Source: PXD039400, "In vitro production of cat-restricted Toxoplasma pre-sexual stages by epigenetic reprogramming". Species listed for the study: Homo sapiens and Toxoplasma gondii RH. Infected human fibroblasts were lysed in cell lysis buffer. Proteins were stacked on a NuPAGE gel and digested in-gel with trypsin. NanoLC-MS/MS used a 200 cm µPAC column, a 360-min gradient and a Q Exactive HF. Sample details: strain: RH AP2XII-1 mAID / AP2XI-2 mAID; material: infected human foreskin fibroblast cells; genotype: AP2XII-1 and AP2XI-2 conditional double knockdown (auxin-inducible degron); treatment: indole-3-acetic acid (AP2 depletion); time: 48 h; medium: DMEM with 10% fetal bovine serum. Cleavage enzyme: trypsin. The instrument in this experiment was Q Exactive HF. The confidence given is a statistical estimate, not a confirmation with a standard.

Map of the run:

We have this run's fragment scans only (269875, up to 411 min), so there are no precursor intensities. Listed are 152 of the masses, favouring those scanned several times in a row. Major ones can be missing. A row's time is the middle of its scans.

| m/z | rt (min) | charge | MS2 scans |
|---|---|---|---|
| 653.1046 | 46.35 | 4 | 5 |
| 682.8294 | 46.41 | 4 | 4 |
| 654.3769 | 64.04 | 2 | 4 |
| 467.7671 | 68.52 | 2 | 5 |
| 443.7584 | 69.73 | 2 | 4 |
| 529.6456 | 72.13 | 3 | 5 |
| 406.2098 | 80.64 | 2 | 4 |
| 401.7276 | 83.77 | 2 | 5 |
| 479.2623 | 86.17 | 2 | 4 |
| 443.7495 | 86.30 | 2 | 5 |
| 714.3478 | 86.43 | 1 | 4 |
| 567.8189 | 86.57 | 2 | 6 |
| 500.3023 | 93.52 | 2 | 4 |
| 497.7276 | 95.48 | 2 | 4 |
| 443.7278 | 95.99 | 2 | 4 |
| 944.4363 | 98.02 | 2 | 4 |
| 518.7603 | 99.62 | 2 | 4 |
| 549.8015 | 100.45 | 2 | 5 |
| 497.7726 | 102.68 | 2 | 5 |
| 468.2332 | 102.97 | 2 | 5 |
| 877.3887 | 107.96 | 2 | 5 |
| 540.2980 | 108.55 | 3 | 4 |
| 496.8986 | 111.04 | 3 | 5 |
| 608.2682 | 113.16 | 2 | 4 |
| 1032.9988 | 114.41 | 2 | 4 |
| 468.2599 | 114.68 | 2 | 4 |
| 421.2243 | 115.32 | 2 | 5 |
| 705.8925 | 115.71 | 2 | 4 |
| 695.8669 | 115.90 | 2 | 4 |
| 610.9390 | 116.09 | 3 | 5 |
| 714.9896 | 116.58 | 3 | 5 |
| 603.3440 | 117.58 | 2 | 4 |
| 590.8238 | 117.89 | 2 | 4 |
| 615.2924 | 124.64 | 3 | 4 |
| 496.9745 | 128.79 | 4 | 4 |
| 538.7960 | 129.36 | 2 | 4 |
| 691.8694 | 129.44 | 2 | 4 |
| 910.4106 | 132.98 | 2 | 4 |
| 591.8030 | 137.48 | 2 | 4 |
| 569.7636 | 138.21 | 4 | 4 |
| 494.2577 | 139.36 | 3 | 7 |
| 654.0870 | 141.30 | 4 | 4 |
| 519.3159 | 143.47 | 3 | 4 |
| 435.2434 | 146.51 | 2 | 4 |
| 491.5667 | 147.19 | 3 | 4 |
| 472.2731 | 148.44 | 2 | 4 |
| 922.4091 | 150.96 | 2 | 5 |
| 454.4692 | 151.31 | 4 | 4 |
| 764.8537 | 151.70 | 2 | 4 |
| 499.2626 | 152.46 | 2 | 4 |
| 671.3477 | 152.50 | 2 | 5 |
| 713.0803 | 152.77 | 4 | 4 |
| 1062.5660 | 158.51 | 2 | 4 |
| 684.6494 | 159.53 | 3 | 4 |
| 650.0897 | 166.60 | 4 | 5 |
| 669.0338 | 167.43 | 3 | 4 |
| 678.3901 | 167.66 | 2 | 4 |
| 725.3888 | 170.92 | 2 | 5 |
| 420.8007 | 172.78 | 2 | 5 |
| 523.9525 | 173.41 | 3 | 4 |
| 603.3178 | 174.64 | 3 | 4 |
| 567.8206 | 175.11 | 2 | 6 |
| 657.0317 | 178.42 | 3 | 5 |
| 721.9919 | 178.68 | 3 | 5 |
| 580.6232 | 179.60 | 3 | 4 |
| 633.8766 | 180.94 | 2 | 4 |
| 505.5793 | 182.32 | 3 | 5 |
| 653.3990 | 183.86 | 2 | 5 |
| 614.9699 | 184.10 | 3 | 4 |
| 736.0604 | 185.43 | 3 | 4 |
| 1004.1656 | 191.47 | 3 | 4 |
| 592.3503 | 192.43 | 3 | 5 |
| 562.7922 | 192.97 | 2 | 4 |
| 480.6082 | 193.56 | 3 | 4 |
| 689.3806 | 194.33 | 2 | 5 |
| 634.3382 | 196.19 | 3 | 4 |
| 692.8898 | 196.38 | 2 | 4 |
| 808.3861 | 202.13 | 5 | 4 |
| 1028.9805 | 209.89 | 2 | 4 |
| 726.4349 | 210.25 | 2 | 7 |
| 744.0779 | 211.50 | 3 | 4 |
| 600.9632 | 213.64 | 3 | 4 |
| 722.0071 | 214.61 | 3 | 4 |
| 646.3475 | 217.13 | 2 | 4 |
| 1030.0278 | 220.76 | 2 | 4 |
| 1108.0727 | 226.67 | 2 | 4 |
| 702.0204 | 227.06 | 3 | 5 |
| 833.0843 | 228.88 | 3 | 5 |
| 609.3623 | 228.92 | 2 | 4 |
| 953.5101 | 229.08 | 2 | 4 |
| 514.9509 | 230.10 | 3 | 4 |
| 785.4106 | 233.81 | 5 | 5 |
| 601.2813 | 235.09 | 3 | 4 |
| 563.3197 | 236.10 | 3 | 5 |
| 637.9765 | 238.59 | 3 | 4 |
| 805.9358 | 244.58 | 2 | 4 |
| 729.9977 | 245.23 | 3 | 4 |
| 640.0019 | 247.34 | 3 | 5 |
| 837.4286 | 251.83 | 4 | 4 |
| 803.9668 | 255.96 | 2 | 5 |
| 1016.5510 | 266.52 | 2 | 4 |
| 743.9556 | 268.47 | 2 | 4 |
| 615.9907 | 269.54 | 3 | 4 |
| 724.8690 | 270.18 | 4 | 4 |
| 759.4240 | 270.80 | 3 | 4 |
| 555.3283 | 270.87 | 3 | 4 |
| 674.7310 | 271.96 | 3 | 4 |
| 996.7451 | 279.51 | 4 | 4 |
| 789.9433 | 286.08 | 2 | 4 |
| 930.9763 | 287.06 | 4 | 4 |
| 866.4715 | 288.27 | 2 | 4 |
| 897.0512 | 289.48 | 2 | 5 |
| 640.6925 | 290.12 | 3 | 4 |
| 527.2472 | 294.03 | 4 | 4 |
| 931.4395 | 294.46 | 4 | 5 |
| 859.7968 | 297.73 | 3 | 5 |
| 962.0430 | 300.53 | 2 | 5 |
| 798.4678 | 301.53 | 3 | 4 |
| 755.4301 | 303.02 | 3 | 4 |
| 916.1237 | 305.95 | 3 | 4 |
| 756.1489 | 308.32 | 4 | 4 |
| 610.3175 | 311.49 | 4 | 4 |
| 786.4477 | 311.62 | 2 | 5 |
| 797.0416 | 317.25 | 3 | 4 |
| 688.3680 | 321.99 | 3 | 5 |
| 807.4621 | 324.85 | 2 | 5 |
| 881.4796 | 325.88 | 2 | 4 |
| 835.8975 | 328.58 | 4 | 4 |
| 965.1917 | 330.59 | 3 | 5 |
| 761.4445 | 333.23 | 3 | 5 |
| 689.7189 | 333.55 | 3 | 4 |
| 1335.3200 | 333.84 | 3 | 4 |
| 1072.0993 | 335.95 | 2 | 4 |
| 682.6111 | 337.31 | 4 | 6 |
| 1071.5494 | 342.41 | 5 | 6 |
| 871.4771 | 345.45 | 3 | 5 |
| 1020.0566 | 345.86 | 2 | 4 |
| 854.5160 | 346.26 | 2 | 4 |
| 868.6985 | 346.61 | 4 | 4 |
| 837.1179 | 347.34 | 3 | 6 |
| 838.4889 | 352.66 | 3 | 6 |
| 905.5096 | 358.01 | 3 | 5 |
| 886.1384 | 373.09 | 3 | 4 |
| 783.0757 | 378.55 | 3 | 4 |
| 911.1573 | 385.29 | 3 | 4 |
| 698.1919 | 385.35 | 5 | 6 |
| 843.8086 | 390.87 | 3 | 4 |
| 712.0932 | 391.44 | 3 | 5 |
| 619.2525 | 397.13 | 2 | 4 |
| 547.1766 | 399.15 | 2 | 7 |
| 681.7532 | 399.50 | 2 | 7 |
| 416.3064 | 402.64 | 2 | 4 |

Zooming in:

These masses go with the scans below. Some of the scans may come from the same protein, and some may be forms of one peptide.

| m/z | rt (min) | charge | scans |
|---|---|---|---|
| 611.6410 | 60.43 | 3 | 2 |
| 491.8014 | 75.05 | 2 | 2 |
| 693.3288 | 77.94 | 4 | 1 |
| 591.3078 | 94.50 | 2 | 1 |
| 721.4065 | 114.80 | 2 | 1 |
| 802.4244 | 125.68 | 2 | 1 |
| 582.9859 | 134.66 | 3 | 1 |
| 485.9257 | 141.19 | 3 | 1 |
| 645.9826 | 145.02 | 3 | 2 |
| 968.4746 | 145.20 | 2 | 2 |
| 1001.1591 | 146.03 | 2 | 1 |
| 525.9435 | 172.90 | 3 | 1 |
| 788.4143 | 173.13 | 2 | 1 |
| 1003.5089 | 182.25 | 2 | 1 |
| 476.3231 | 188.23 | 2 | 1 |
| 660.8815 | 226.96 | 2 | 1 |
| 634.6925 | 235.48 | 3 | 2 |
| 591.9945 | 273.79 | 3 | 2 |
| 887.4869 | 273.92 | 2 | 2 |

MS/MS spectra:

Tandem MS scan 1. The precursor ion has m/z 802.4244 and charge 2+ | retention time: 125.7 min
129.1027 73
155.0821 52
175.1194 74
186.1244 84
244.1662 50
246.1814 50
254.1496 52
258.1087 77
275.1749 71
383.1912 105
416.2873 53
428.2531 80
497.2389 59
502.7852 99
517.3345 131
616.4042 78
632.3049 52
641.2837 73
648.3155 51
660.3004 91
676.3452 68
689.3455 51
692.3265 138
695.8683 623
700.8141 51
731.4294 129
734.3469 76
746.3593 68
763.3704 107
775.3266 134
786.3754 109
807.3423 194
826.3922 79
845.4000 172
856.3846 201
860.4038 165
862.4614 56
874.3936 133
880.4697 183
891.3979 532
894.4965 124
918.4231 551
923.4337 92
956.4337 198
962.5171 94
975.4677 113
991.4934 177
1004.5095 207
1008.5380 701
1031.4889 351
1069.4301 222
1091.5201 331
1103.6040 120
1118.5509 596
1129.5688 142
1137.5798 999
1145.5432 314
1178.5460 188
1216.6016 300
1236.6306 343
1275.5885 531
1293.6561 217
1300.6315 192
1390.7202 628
Fragment ions: 1137.58: y10; 1008.54: y9; 1390.72: y13; 695.87: y13(2+); 856.38: b8-NH3; 517.33: y5; 731.43: y7; 894.50: y8; 383.19: int(PGVE); 660.30: int(PGVENY); 186.12: a2; 616.40: y6; 129.10: y1-H2O; 497.24: int(PGVEN); 416.29: y4; 254.15: int(VPG); 246.18: y2
Possible sequences:
1. NVPGVENYDVTGLVK (high)
Protein: Transmembrane protein (TGRH88_035720, A0A7J6K7A2, Toxoplasma gondii)

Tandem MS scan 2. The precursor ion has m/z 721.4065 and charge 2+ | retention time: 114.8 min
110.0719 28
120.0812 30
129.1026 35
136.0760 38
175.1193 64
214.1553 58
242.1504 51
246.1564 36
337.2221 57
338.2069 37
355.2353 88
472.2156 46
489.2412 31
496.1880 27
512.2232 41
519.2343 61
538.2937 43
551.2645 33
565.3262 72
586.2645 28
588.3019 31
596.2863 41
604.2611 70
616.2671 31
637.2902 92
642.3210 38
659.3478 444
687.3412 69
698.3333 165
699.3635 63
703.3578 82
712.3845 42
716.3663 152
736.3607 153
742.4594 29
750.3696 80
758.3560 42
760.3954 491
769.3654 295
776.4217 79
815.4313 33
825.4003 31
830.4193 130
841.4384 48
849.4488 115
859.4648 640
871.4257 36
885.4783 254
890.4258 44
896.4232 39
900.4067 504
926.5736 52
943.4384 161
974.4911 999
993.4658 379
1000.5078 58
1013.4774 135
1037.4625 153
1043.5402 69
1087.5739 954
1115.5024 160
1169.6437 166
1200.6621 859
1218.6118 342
Fragment ions: 974.49: y10; 1087.57: y11; 1200.66: y12; 859.46: y9; 760.40: y8; 659.35: y7; 355.24: b3; 175.12: y1; 214.16: a2; 337.22: b3-H2O; 242.15: b2; 642.32: y7-NH3; 338.21: b3-NH3
Possible sequences:
1. QLLLDVTPATAGSR (high)
Protein: Uncharacterized protein (TGRH88_052850, A0A7J6JWE2, Toxoplasma gondii)

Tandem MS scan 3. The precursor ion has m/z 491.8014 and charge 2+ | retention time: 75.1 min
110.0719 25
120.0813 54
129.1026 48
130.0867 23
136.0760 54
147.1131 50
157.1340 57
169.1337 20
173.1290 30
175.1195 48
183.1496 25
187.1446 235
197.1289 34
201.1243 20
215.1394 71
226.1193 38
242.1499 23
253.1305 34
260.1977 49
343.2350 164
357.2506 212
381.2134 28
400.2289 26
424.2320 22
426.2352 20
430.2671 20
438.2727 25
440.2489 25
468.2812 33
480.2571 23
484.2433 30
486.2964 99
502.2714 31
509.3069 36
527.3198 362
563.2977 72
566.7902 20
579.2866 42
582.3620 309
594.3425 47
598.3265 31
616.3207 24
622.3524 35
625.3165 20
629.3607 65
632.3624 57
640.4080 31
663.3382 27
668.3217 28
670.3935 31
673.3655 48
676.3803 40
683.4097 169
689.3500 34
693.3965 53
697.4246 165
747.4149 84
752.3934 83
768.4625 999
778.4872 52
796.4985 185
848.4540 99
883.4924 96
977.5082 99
Fragment ions: 768.46: y8; 527.32: y5; 187.14: a2; 697.42: y7; 343.24: y3; 215.14: b2; 147.11: y1; 129.10: y1-H2O; 509.31: y5-H2O; 622.35: b7-H2O; 197.13: b2-H2O; 640.41: y6; 381.21: int(PSPV); 438.27: b5-H2O; 242.15: int(IAG); 130.09: y1-NH3; 430.27: y4
Possible sequences:
1. TIAGLPSPVK (high)
Protein: AFG3 ATPase family protein (BN1205_046720, B9QFU9, Toxoplasma gondii)

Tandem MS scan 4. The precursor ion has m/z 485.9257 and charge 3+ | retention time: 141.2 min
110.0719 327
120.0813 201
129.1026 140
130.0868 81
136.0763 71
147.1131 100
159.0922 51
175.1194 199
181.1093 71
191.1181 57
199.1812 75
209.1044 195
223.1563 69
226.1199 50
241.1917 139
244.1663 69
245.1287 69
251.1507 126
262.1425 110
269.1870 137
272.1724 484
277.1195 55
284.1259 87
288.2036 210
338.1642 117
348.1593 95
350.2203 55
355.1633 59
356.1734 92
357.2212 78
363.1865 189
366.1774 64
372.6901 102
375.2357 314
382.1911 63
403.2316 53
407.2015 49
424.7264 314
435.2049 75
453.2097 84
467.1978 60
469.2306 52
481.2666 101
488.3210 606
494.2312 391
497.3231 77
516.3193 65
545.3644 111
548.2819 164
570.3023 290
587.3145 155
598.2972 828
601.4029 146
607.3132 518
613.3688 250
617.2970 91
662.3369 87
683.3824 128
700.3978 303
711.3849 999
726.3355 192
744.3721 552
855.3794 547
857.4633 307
Fragment ions: 488.32: y4; 110.07: H immonium; 375.24: y3; 175.12: y1; 548.28: b5-H2O; 601.40: y5; 453.21: b4; 357.22: y3-H2O; 435.20: b4-H2O; 245.13: y2-NH3; 366.18: b3
Possible sequences:
1. EVHSLC[Carbamidomethyl]ELLISR (high)
Protein: AFG3 ATPase family protein (BN1205_046720, B9QFU9, Toxoplasma gondii)
Another precursor seems to contribute: HAFEIIHLMTDK, 3+, precursor 485.59. Ions: 147.11: y1; 209.10: b2; 262.14: y2; 356.17: b3; 363.19: y3; 494.23: y4; 598.30: b5; 607.31: y5; 711.38: b6; 744.37: y6

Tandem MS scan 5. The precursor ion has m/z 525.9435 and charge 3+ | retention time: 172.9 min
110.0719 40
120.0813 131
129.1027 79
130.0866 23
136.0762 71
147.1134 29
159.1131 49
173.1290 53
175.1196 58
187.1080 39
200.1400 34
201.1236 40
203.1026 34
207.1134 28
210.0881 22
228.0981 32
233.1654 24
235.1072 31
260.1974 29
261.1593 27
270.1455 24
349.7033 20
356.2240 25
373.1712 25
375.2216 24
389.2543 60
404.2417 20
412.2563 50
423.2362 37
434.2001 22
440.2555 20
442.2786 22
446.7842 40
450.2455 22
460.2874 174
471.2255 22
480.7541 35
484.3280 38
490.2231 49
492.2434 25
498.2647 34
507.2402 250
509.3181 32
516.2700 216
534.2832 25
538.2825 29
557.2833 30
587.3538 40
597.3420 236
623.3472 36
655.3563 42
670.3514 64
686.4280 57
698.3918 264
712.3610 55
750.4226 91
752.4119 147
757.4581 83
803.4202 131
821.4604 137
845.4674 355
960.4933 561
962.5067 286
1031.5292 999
Fragment ions: 1031.53: y9; 960.49: y8; 845.47: y7; 698.39: y6; 597.34: y5; 516.27: y9(2+); 460.29: y4; 120.08: F immonium; 389.25: y3; 175.12: y1; 173.13: int(SL-CO); 159.11: int(SV-CO); 201.12: int(SL); 110.07: H immonium; 187.11: int(SV); 423.24: y7(2+); 480.75: y8(2+); 228.10: b3-H2O; 557.28: y10-NH3(2+); 373.17: int(SVAD); 442.28: y4-H2O; 349.70: y6(2+)
Possible sequences:
1. GTSLSVADFTHALTR (high)
Protein: Uncharacterized protein (TGRH88_052850, A0A7J6JWE2, Toxoplasma gondii)

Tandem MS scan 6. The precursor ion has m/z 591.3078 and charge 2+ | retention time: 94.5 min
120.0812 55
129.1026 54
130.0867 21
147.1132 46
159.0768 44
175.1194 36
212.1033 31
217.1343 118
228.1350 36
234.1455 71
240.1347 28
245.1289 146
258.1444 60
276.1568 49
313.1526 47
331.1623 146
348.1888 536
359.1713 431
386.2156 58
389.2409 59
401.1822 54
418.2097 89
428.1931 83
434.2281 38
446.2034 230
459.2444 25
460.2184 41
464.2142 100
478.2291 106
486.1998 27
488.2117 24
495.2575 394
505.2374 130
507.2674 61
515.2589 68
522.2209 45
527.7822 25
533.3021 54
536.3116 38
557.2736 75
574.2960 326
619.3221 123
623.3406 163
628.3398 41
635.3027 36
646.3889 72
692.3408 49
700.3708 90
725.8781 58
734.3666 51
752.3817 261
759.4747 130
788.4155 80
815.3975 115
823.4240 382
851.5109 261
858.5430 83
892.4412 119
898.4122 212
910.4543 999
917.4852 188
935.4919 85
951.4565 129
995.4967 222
Fragment ions: 910.45: y8; 823.42: y7; 752.38: y6; 623.34: y5; 892.44: y8-H2O; 258.14: y2-H2O; 389.24: y3; 120.08: F immonium; 129.10: y1-H2O; 734.37: y6-H2O; 276.16: y2; 147.11: y1; 159.08: b2; 536.31: y4; 130.09: y1-NH3
Possible sequences:
1. TGLSAESFIEK (high)
Protein: AFG3 ATPase family protein (BN1205_046720, B9QFU9, Toxoplasma gondii)

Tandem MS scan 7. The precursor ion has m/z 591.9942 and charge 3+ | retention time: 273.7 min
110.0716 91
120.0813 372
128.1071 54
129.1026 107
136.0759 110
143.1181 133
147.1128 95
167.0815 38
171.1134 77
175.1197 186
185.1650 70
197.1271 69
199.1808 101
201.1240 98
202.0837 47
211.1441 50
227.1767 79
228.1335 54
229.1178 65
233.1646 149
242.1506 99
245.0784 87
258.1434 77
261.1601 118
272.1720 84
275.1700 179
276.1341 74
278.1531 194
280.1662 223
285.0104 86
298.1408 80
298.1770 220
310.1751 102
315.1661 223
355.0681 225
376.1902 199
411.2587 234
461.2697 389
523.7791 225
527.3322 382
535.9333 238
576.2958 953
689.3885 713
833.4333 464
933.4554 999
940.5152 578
Fragment ions: 933.46: y9; 576.30: y6; 689.39: y7; 461.27: y5; 120.08: F immonium; 411.26: int(PSII); 523.78: y10(2+); 280.17: int(PSI-H2O); 315.17: int(SVGA); 298.18: int(PSI); 376.19: int(FID); 275.17: y3; 233.16: int(IF-CO); 143.12: a2; 261.16: int(IF); 129.10: y1-H2O; 199.18: int(II-CO); 201.12: y2-NH3; 147.11: y1; 245.08: int(DE); 227.18: int(II); 171.11: b2; 258.14: y3-NH3; 229.12: int(ID); 228.13: int(VGA)
Possible sequences:
1. VAPSIIFIDEIDSVGAK (high)
Protein: AFG3 ATPase family protein (BN1205_046720, B9QFU9, Toxoplasma gondii)

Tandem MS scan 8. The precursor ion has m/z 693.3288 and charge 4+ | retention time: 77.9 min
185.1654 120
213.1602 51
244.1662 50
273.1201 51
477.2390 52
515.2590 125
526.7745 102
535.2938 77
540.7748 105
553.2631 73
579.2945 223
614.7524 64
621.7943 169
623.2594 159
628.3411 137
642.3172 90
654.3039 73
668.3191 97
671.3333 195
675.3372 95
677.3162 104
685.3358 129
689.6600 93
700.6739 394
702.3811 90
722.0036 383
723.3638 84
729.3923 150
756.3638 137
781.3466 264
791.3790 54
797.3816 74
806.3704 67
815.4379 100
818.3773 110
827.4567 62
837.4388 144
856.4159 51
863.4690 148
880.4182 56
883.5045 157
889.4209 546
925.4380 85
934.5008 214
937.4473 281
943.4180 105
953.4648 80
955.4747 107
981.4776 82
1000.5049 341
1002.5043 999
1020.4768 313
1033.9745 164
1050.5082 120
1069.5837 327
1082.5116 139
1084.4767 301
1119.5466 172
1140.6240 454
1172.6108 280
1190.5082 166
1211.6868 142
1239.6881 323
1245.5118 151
Fragment ions: no ion series assigned
Possible sequences: unidentified

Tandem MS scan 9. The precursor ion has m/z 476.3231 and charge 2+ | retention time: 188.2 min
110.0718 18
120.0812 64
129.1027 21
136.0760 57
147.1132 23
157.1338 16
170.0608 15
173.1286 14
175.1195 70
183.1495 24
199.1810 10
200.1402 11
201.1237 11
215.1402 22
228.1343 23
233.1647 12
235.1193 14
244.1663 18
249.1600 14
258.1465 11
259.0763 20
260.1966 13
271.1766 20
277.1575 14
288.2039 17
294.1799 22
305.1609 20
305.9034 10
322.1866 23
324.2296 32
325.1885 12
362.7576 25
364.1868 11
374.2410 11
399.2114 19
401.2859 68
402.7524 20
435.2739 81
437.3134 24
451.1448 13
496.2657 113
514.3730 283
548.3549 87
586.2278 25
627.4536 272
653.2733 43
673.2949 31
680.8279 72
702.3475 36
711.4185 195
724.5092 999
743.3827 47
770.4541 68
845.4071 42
Fragment ions: 724.51: y6; 514.37: y4; 627.45: y5; 175.12: y1; 401.29: y3; 324.23: int(PLI); 362.76: y6(2+); 437.31: int(PLIL); 228.13: b2; 271.18: y2-NH3; 288.20: y2; 325.19: b3; 200.14: a2
Possible sequences:
1. LNPLILIR (high)
Protein: Transmembrane protein (TGRH88_035720, A0A7J6K7A2, Toxoplasma gondii)

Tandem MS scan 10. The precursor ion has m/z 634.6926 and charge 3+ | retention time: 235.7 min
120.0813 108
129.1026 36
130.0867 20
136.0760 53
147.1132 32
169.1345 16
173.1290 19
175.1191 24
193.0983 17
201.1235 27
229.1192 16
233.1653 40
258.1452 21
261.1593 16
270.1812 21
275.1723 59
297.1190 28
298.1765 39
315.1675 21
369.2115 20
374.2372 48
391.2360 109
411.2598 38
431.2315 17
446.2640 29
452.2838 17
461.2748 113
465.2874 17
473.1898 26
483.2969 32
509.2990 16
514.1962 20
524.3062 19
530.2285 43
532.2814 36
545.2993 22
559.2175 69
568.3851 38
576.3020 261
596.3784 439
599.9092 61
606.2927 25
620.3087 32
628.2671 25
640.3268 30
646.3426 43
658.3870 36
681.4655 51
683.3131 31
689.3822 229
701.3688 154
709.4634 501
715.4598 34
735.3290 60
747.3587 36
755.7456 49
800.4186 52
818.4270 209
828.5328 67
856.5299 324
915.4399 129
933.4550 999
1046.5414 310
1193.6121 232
Against scan 7, this peptide measures about 128.10 Da heavier. Shared peaks include scan 7's y1, y3, y5, y6, y7 and y9.
Fragment ions: 933.46: y9; 709.46: b7; 596.38: b6; 856.53: b8; 1046.54: y10; 576.30: y6; 1193.61: y11; 689.38: y7; 818.43: y8; 915.44: y9-H2O; 461.27: y5; 120.08: F immonium; 828.53: a8; 275.17: y3; 800.42: y8-H2O; 681.47: a7; 374.24: y4; 233.17: int(IF-CO); 298.18: int(PSI); 568.39: a6; 411.26: int(PSII); 129.10: y1-H2O; 147.11: y1; 483.30: b5; 201.12: y2-NH3; 473.19: int(DEID); 315.17: int(SVGA); 258.15: y3-NH3; 130.09: y1-NH3; 369.21: int(APSI); 465.29: b5-H2O; 261.16: int(IF); 229.12: int(ID)
Possible sequences:
1. KVAPSIIFIDEIDSVGAK (high)
Protein: AFG3 ATPase family protein (BN1205_046720, B9QFU9, Toxoplasma gondii)

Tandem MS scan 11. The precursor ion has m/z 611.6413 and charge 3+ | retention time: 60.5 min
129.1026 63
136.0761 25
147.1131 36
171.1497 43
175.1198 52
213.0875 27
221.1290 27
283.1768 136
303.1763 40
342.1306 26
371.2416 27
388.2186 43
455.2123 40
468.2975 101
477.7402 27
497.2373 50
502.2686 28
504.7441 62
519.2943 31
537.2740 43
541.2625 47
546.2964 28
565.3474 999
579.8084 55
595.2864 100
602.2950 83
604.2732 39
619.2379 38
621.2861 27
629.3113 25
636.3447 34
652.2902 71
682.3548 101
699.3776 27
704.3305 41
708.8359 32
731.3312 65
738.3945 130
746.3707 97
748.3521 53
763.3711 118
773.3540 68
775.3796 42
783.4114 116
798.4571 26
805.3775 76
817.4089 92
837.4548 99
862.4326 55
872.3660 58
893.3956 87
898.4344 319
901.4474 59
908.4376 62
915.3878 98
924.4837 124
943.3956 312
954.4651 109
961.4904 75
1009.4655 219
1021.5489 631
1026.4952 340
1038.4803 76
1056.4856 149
Fragment ions: 565.35: y5; 943.40: b9; 1056.49: b10; 283.18: y5(2+); 468.30: y4; 1038.48: b10-H2O; 872.37: b8; 175.12: y1; 371.24: y3; 342.13: int(PED)
Possible sequences:
1. GSEEKPEDAIPDPPPVR (fairly high)
Protein: AFG3 ATPase family protein (BN1205_046720, B9QFU9, Toxoplasma gondii)

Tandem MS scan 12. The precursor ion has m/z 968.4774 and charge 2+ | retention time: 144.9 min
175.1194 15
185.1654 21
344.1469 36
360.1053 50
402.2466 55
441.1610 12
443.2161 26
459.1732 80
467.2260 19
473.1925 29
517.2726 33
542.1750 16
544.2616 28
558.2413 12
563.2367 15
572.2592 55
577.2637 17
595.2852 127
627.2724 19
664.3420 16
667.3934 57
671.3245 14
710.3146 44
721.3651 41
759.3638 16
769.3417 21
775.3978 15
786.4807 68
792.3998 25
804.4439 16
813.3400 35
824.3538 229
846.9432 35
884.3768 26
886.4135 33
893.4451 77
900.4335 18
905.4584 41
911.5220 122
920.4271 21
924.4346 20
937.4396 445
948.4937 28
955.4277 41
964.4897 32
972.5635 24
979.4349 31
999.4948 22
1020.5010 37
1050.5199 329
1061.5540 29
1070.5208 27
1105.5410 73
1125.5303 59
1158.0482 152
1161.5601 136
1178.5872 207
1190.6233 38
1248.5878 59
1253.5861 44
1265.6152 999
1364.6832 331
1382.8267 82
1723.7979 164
Fragment ions: 1265.62: y10; 937.44: y7; 1364.68: y11; 1050.52: y8; 824.35: y6; 1178.59: y9; 1723.80: y14; 1161.56: y9-NH3; 595.29: y4; 459.17: int(DDEV); 1248.59: y10-NH3; 572.26: b5; 360.11: int(DDE); 710.31: y5; 344.15: int(IDD); 886.41: b8; 473.19: int(IDDE); 544.26: a5; 443.22: b4; 999.49: b9; 185.17: a2; 920.43: y7-NH3; 467.23: y3; 577.26: y4-H2O; 175.12: y1; 671.32: b6
Possible sequences:
1. VIDDEVSQIINDQYER (fairly high)
Protein: AFG3 ATPase family protein (BN1205_046720, B9QFU9, Toxoplasma gondii)

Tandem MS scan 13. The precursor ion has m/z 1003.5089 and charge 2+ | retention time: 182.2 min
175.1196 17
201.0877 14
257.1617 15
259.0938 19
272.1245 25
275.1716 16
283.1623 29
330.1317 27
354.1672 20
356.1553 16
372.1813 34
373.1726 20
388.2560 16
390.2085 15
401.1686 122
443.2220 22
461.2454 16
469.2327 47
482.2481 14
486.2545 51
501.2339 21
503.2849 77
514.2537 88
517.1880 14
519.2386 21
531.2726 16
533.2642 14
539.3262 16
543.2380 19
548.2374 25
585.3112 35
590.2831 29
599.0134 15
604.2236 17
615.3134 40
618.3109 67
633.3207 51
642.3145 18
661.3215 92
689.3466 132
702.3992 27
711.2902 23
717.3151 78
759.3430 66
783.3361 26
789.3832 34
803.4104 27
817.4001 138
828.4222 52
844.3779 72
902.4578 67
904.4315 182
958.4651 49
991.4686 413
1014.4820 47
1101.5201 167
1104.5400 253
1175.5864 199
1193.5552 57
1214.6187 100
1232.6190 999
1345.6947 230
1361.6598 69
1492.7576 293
Fragment ions: 1232.62: y13; 991.47: y10; 1492.76: y15; 1104.54: y11; 1345.69: y14; 1175.59: y12; 904.43: y9; 817.40: y8; 689.35: y6; 401.17: b4; 1214.62: y13-H2O; 661.32: b6; 514.25: b5; 503.28: y4; 902.46: b9; 618.31: y5; 633.32: a6; 486.25: y4-NH3; 330.13: int(AEE); 272.12: b3; 373.17: a4; 259.09: int(EE); 275.17: y2; 388.26: y3; 257.16: y2-H2O; 201.09: int(AE)
Possible sequences:
1. AAEEIFIGAISSGAADDIQK (high)
Protein: AFG3 ATPase family protein (BN1205_046720, B9QFU9, Toxoplasma gondii)

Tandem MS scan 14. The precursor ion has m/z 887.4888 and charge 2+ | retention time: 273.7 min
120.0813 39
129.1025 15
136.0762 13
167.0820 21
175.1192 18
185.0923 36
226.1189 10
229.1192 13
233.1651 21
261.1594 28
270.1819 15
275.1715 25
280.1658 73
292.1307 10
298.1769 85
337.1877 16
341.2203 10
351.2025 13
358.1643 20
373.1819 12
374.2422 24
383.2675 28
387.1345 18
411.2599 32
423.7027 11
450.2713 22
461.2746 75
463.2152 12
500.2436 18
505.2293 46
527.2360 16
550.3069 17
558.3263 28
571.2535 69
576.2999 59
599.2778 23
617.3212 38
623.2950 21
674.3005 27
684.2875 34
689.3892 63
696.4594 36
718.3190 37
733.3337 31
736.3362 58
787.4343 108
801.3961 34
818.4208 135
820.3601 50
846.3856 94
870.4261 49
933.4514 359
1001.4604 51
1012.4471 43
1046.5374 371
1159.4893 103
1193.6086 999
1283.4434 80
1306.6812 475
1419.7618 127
Same neutral mass as scan 7, at another charge and at about the same time. The peaks in common include scan 7's y3, y5, y6, y7 and y9.
Fragment ions: 1193.61: y11; 1306.68: y12; 1046.54: y10; 933.45: y9; 818.42: y8; 1419.76: y13; 298.18: int(PSI); 461.27: y5; 280.17: int(PSI-H2O); 689.39: y7; 576.30: y6; 505.23: int(FIDE); 120.08: F immonium; 185.09: int(PS); 801.40: y8-NH3; 411.26: int(PSII); 261.16: int(IF); 558.33: int(PSIIF); 275.17: y3; 374.24: y4; 450.27: b5-H2O; 233.17: int(IF-CO); 167.08: int(PS-H2O); 358.16: int(IDE); 337.19: b4-H2O; 129.10: y1-H2O; 229.12: int(ID)
Possible sequences:
1. VAPSIIFIDEIDSVGAK (high)
Protein: AFG3 ATPase family protein (BN1205_046720, B9QFU9, Toxoplasma gondii)

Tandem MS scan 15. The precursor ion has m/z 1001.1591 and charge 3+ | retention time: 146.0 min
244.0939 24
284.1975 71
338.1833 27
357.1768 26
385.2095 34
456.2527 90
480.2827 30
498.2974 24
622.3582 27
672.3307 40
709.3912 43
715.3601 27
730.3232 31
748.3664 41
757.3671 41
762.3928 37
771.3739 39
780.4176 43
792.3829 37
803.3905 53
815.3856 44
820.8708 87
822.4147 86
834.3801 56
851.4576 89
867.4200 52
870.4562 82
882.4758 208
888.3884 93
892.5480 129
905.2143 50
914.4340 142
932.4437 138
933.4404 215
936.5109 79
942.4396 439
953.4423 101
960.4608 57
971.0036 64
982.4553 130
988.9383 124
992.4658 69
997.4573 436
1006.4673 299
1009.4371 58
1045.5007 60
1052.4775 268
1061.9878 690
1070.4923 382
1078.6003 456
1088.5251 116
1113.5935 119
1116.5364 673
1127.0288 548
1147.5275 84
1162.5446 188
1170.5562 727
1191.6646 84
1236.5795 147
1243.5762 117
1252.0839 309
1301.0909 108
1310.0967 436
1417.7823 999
Fragment ions: 1170.56: y20(2+); 1061.99: y18-NH3(2+); 1127.03: y19(2+); 942.44: y16(2+); 997.46: y17-H2O(2+); 1070.49: y18(2+); 1252.08: y21(2+); 1006.47: y17(2+); 933.44: y16-H2O(2+); 914.43: y8-H2O; 932.44: y8; 1243.58: y21-NH3(2+); 1301.09: y22-NH3(2+); 456.25: y4; 284.20: b3; 672.33: y6; 385.21: int(GLVD); 480.28: b5-H2O; 498.30: b5; 244.09: int(GGE)
Possible sequences:
1. LGLVDYSLQQGGEQNFYRPYSEHTAK via the M+1 peak (fairly high)
Protein: AFG3 ATPase family protein (BN1205_046720, B9QFU9, Toxoplasma gondii)

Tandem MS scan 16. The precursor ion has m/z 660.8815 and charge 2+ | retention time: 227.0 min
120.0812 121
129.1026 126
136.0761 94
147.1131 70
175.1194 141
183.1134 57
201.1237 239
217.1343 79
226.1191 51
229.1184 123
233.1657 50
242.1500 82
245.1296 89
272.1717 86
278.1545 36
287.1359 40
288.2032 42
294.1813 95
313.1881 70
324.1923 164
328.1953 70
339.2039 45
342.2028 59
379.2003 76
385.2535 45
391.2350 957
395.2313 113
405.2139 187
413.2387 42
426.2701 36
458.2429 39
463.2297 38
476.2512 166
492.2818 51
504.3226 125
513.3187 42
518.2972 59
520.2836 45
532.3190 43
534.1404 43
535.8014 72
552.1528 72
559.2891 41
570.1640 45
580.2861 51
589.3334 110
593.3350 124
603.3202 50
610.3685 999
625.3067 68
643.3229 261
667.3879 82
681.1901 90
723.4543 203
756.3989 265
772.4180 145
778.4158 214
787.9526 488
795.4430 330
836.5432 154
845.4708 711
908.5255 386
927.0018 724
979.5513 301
Fragment ions: 391.24: y3; 908.53: y7; 795.44: y6; 201.12: a2; 778.42: y6-NH3; 405.21: int(LQY); 476.25: int(ALQY); 324.19: b3-H2O; 129.10: y1-H2O; 504.32: y4; 229.12: b2; 120.08: F immonium; 395.23: b4-H2O; 294.18: y2; 136.08: Y immonium; 667.39: y5; 313.19: int(ALQ); 147.11: y1; 342.20: b3; 518.30: int(LQYI); 413.24: b4; 426.27: int(LALQ)
Possible sequences:
1. EVLALQYIPFK (high)
Protein: Transmembrane protein (TGRH88_035720, A0A7J6K7A2, Toxoplasma gondii)

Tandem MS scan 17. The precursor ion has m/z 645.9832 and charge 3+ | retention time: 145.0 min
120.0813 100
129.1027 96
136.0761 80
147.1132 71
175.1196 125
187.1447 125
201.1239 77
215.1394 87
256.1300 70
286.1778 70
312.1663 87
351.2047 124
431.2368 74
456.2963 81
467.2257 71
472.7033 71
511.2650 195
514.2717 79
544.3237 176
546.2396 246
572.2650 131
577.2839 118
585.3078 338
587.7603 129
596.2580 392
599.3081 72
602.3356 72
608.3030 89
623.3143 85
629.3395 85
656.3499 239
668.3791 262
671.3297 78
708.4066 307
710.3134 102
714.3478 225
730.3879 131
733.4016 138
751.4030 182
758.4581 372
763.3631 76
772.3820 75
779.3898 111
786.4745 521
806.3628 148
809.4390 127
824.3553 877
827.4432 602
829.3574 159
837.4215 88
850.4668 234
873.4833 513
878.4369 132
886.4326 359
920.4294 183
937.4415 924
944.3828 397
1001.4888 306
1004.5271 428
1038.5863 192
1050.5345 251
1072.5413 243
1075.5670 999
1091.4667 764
Same neutral mass as scan 12, at another charge and at about the same time. The peaks in common include scan 12's b6, b8, y1, y3, y5, y6, y7 and y8.
Fragment ions: 937.44: y7; 824.36: y6; 886.43: b8; 1050.53: y8; 572.27: b5; 175.12: y1; 577.28: y4-H2O; 710.31: y5; 136.08: Y immonium; 671.33: b6; 467.23: y3
Possible sequences:
1. VIDDEVSQIINDQYER (high)
Protein: AFG3 ATPase family protein (BN1205_046720, B9QFU9, Toxoplasma gondii)

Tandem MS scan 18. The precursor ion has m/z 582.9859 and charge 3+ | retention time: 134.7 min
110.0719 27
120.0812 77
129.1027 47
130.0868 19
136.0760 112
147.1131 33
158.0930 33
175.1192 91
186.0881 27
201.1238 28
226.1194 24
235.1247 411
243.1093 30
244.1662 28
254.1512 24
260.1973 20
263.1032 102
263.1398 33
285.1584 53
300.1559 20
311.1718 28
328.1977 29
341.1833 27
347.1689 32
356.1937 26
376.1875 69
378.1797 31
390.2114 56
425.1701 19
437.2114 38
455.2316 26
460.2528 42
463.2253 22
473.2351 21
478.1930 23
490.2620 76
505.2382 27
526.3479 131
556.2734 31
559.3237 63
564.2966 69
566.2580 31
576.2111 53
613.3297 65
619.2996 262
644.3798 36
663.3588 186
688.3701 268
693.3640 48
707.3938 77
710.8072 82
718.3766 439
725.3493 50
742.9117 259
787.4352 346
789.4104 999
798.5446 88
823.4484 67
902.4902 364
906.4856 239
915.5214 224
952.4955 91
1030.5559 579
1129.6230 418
Fragment ions: 1030.56: y9; 1129.62: y10; 787.44: y7; 688.37: y6; 742.91: y14(2+); 915.52: y8; 136.08: Y immonium; 175.12: y1; 707.39: y13(2+); 559.32: y5; 285.16: int(VAN); 460.25: y4; 158.09: y1-NH3; 263.14: b2; 347.17: y3; 243.11: int(ANG); 505.24: b5; 356.19: int(ANGL)
Possible sequences:
1. YVANGLVDKVEVLGDR (high)
Protein: AFG3 ATPase family protein (BN1205_046720, B9QFU9, Toxoplasma gondii)

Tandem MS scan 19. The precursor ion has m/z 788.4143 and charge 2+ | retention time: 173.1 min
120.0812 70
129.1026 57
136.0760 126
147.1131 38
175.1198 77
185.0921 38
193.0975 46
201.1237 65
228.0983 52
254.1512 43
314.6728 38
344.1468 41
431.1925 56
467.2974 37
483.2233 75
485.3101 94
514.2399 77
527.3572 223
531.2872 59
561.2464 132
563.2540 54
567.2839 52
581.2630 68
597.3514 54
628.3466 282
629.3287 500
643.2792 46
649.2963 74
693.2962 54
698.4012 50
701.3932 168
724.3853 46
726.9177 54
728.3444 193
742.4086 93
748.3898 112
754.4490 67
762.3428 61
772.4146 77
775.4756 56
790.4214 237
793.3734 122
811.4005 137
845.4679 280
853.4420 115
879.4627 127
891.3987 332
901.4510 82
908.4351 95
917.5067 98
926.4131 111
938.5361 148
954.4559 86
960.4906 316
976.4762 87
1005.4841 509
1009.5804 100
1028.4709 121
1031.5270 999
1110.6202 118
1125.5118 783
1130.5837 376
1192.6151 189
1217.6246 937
Same neutral mass as scan 5, at another charge and at about the same time. Recurring here: scan 5's y1, y5, y6, y7, y8 and y9.
Fragment ions: 1031.53: y9; 1217.62: y11; 1130.58: y10; 960.49: y8; 845.47: y7; 175.12: y1; 120.08: F immonium; 597.35: y5; 228.10: b3-H2O; 698.40: y6
Possible sequences:
1. GTSLSVADFTHALTR (high)
Protein: Uncharacterized protein (TGRH88_052850, A0A7J6JWE2, Toxoplasma gondii)

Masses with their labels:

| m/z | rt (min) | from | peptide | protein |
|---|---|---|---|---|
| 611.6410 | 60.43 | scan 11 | GSEEKPEDAIPDPPPVR | AFG3 ATPase family protein (B9QFU9) |
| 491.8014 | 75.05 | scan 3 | TIAGLPSPVK | AFG3 ATPase family protein (B9QFU9) |
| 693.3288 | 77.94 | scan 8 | unlabelled | - |
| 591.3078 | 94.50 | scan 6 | TGLSAESFIEK | AFG3 ATPase family protein (B9QFU9) |
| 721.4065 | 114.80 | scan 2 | QLLLDVTPATAGSR | Uncharacterized protein (A0A7J6JWE2) |
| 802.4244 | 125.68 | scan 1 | NVPGVENYDVTGLVK | Transmembrane protein (A0A7J6K7A2) |
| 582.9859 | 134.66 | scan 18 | YVANGLVDKVEVLGDR | AFG3 ATPase family protein (B9QFU9) |
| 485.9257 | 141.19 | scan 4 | EVHSLC[Carbamidomethyl]ELLISR | AFG3 ATPase family protein (B9QFU9) |
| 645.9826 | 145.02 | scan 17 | VIDDEVSQIINDQYER | AFG3 ATPase family protein (B9QFU9) |
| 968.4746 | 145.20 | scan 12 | VIDDEVSQIINDQYER | AFG3 ATPase family protein (B9QFU9) |
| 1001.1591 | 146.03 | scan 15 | LGLVDYSLQQGGEQNFYRPYSEHTAK via the M+1 peak | AFG3 ATPase family protein (B9QFU9) |
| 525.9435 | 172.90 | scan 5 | GTSLSVADFTHALTR | Uncharacterized protein (A0A7J6JWE2) |
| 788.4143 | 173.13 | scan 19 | GTSLSVADFTHALTR | Uncharacterized protein (A0A7J6JWE2) |
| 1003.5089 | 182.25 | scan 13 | AAEEIFIGAISSGAADDIQK | AFG3 ATPase family protein (B9QFU9) |
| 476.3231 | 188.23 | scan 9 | LNPLILIR | Transmembrane protein (A0A7J6K7A2) |
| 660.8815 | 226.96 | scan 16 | EVLALQYIPFK | Transmembrane protein (A0A7J6K7A2) |
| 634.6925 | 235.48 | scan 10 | KVAPSIIFIDEIDSVGAK | AFG3 ATPase family protein (B9QFU9) |
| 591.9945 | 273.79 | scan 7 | VAPSIIFIDEIDSVGAK | AFG3 ATPase family protein (B9QFU9) |
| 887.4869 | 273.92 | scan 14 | VAPSIIFIDEIDSVGAK | AFG3 ATPase family protein (B9QFU9) |

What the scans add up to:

- Scans 1, 9 and 16: 3 peptides of Transmembrane protein (TGRH88_035720, A0A7J6K7A2, Toxoplasma gondii). These scans cover residues 478-488, 1024-1031 and 1361-1375 of its 1395 residues.
- Scans 2, 5 and 19: 2 peptides of Uncharacterized protein (TGRH88_052850, A0A7J6JWE2, Toxoplasma gondii). These scans cover residues 196-210 and 328-341 of its 585 residues.
- Scans 3, 4, 6, 7, 10, 11, 12, 13, 14, 15, 17 and 18: 10 peptides of AFG3 ATPase family protein (BN1205_046720, B9QFU9, Toxoplasma gondii). These scans cover residues 355-371, 461-476, 538-548, 732-749, 885-894, 968-987, 1005-1046 and 1057-1068 of its 1188 residues.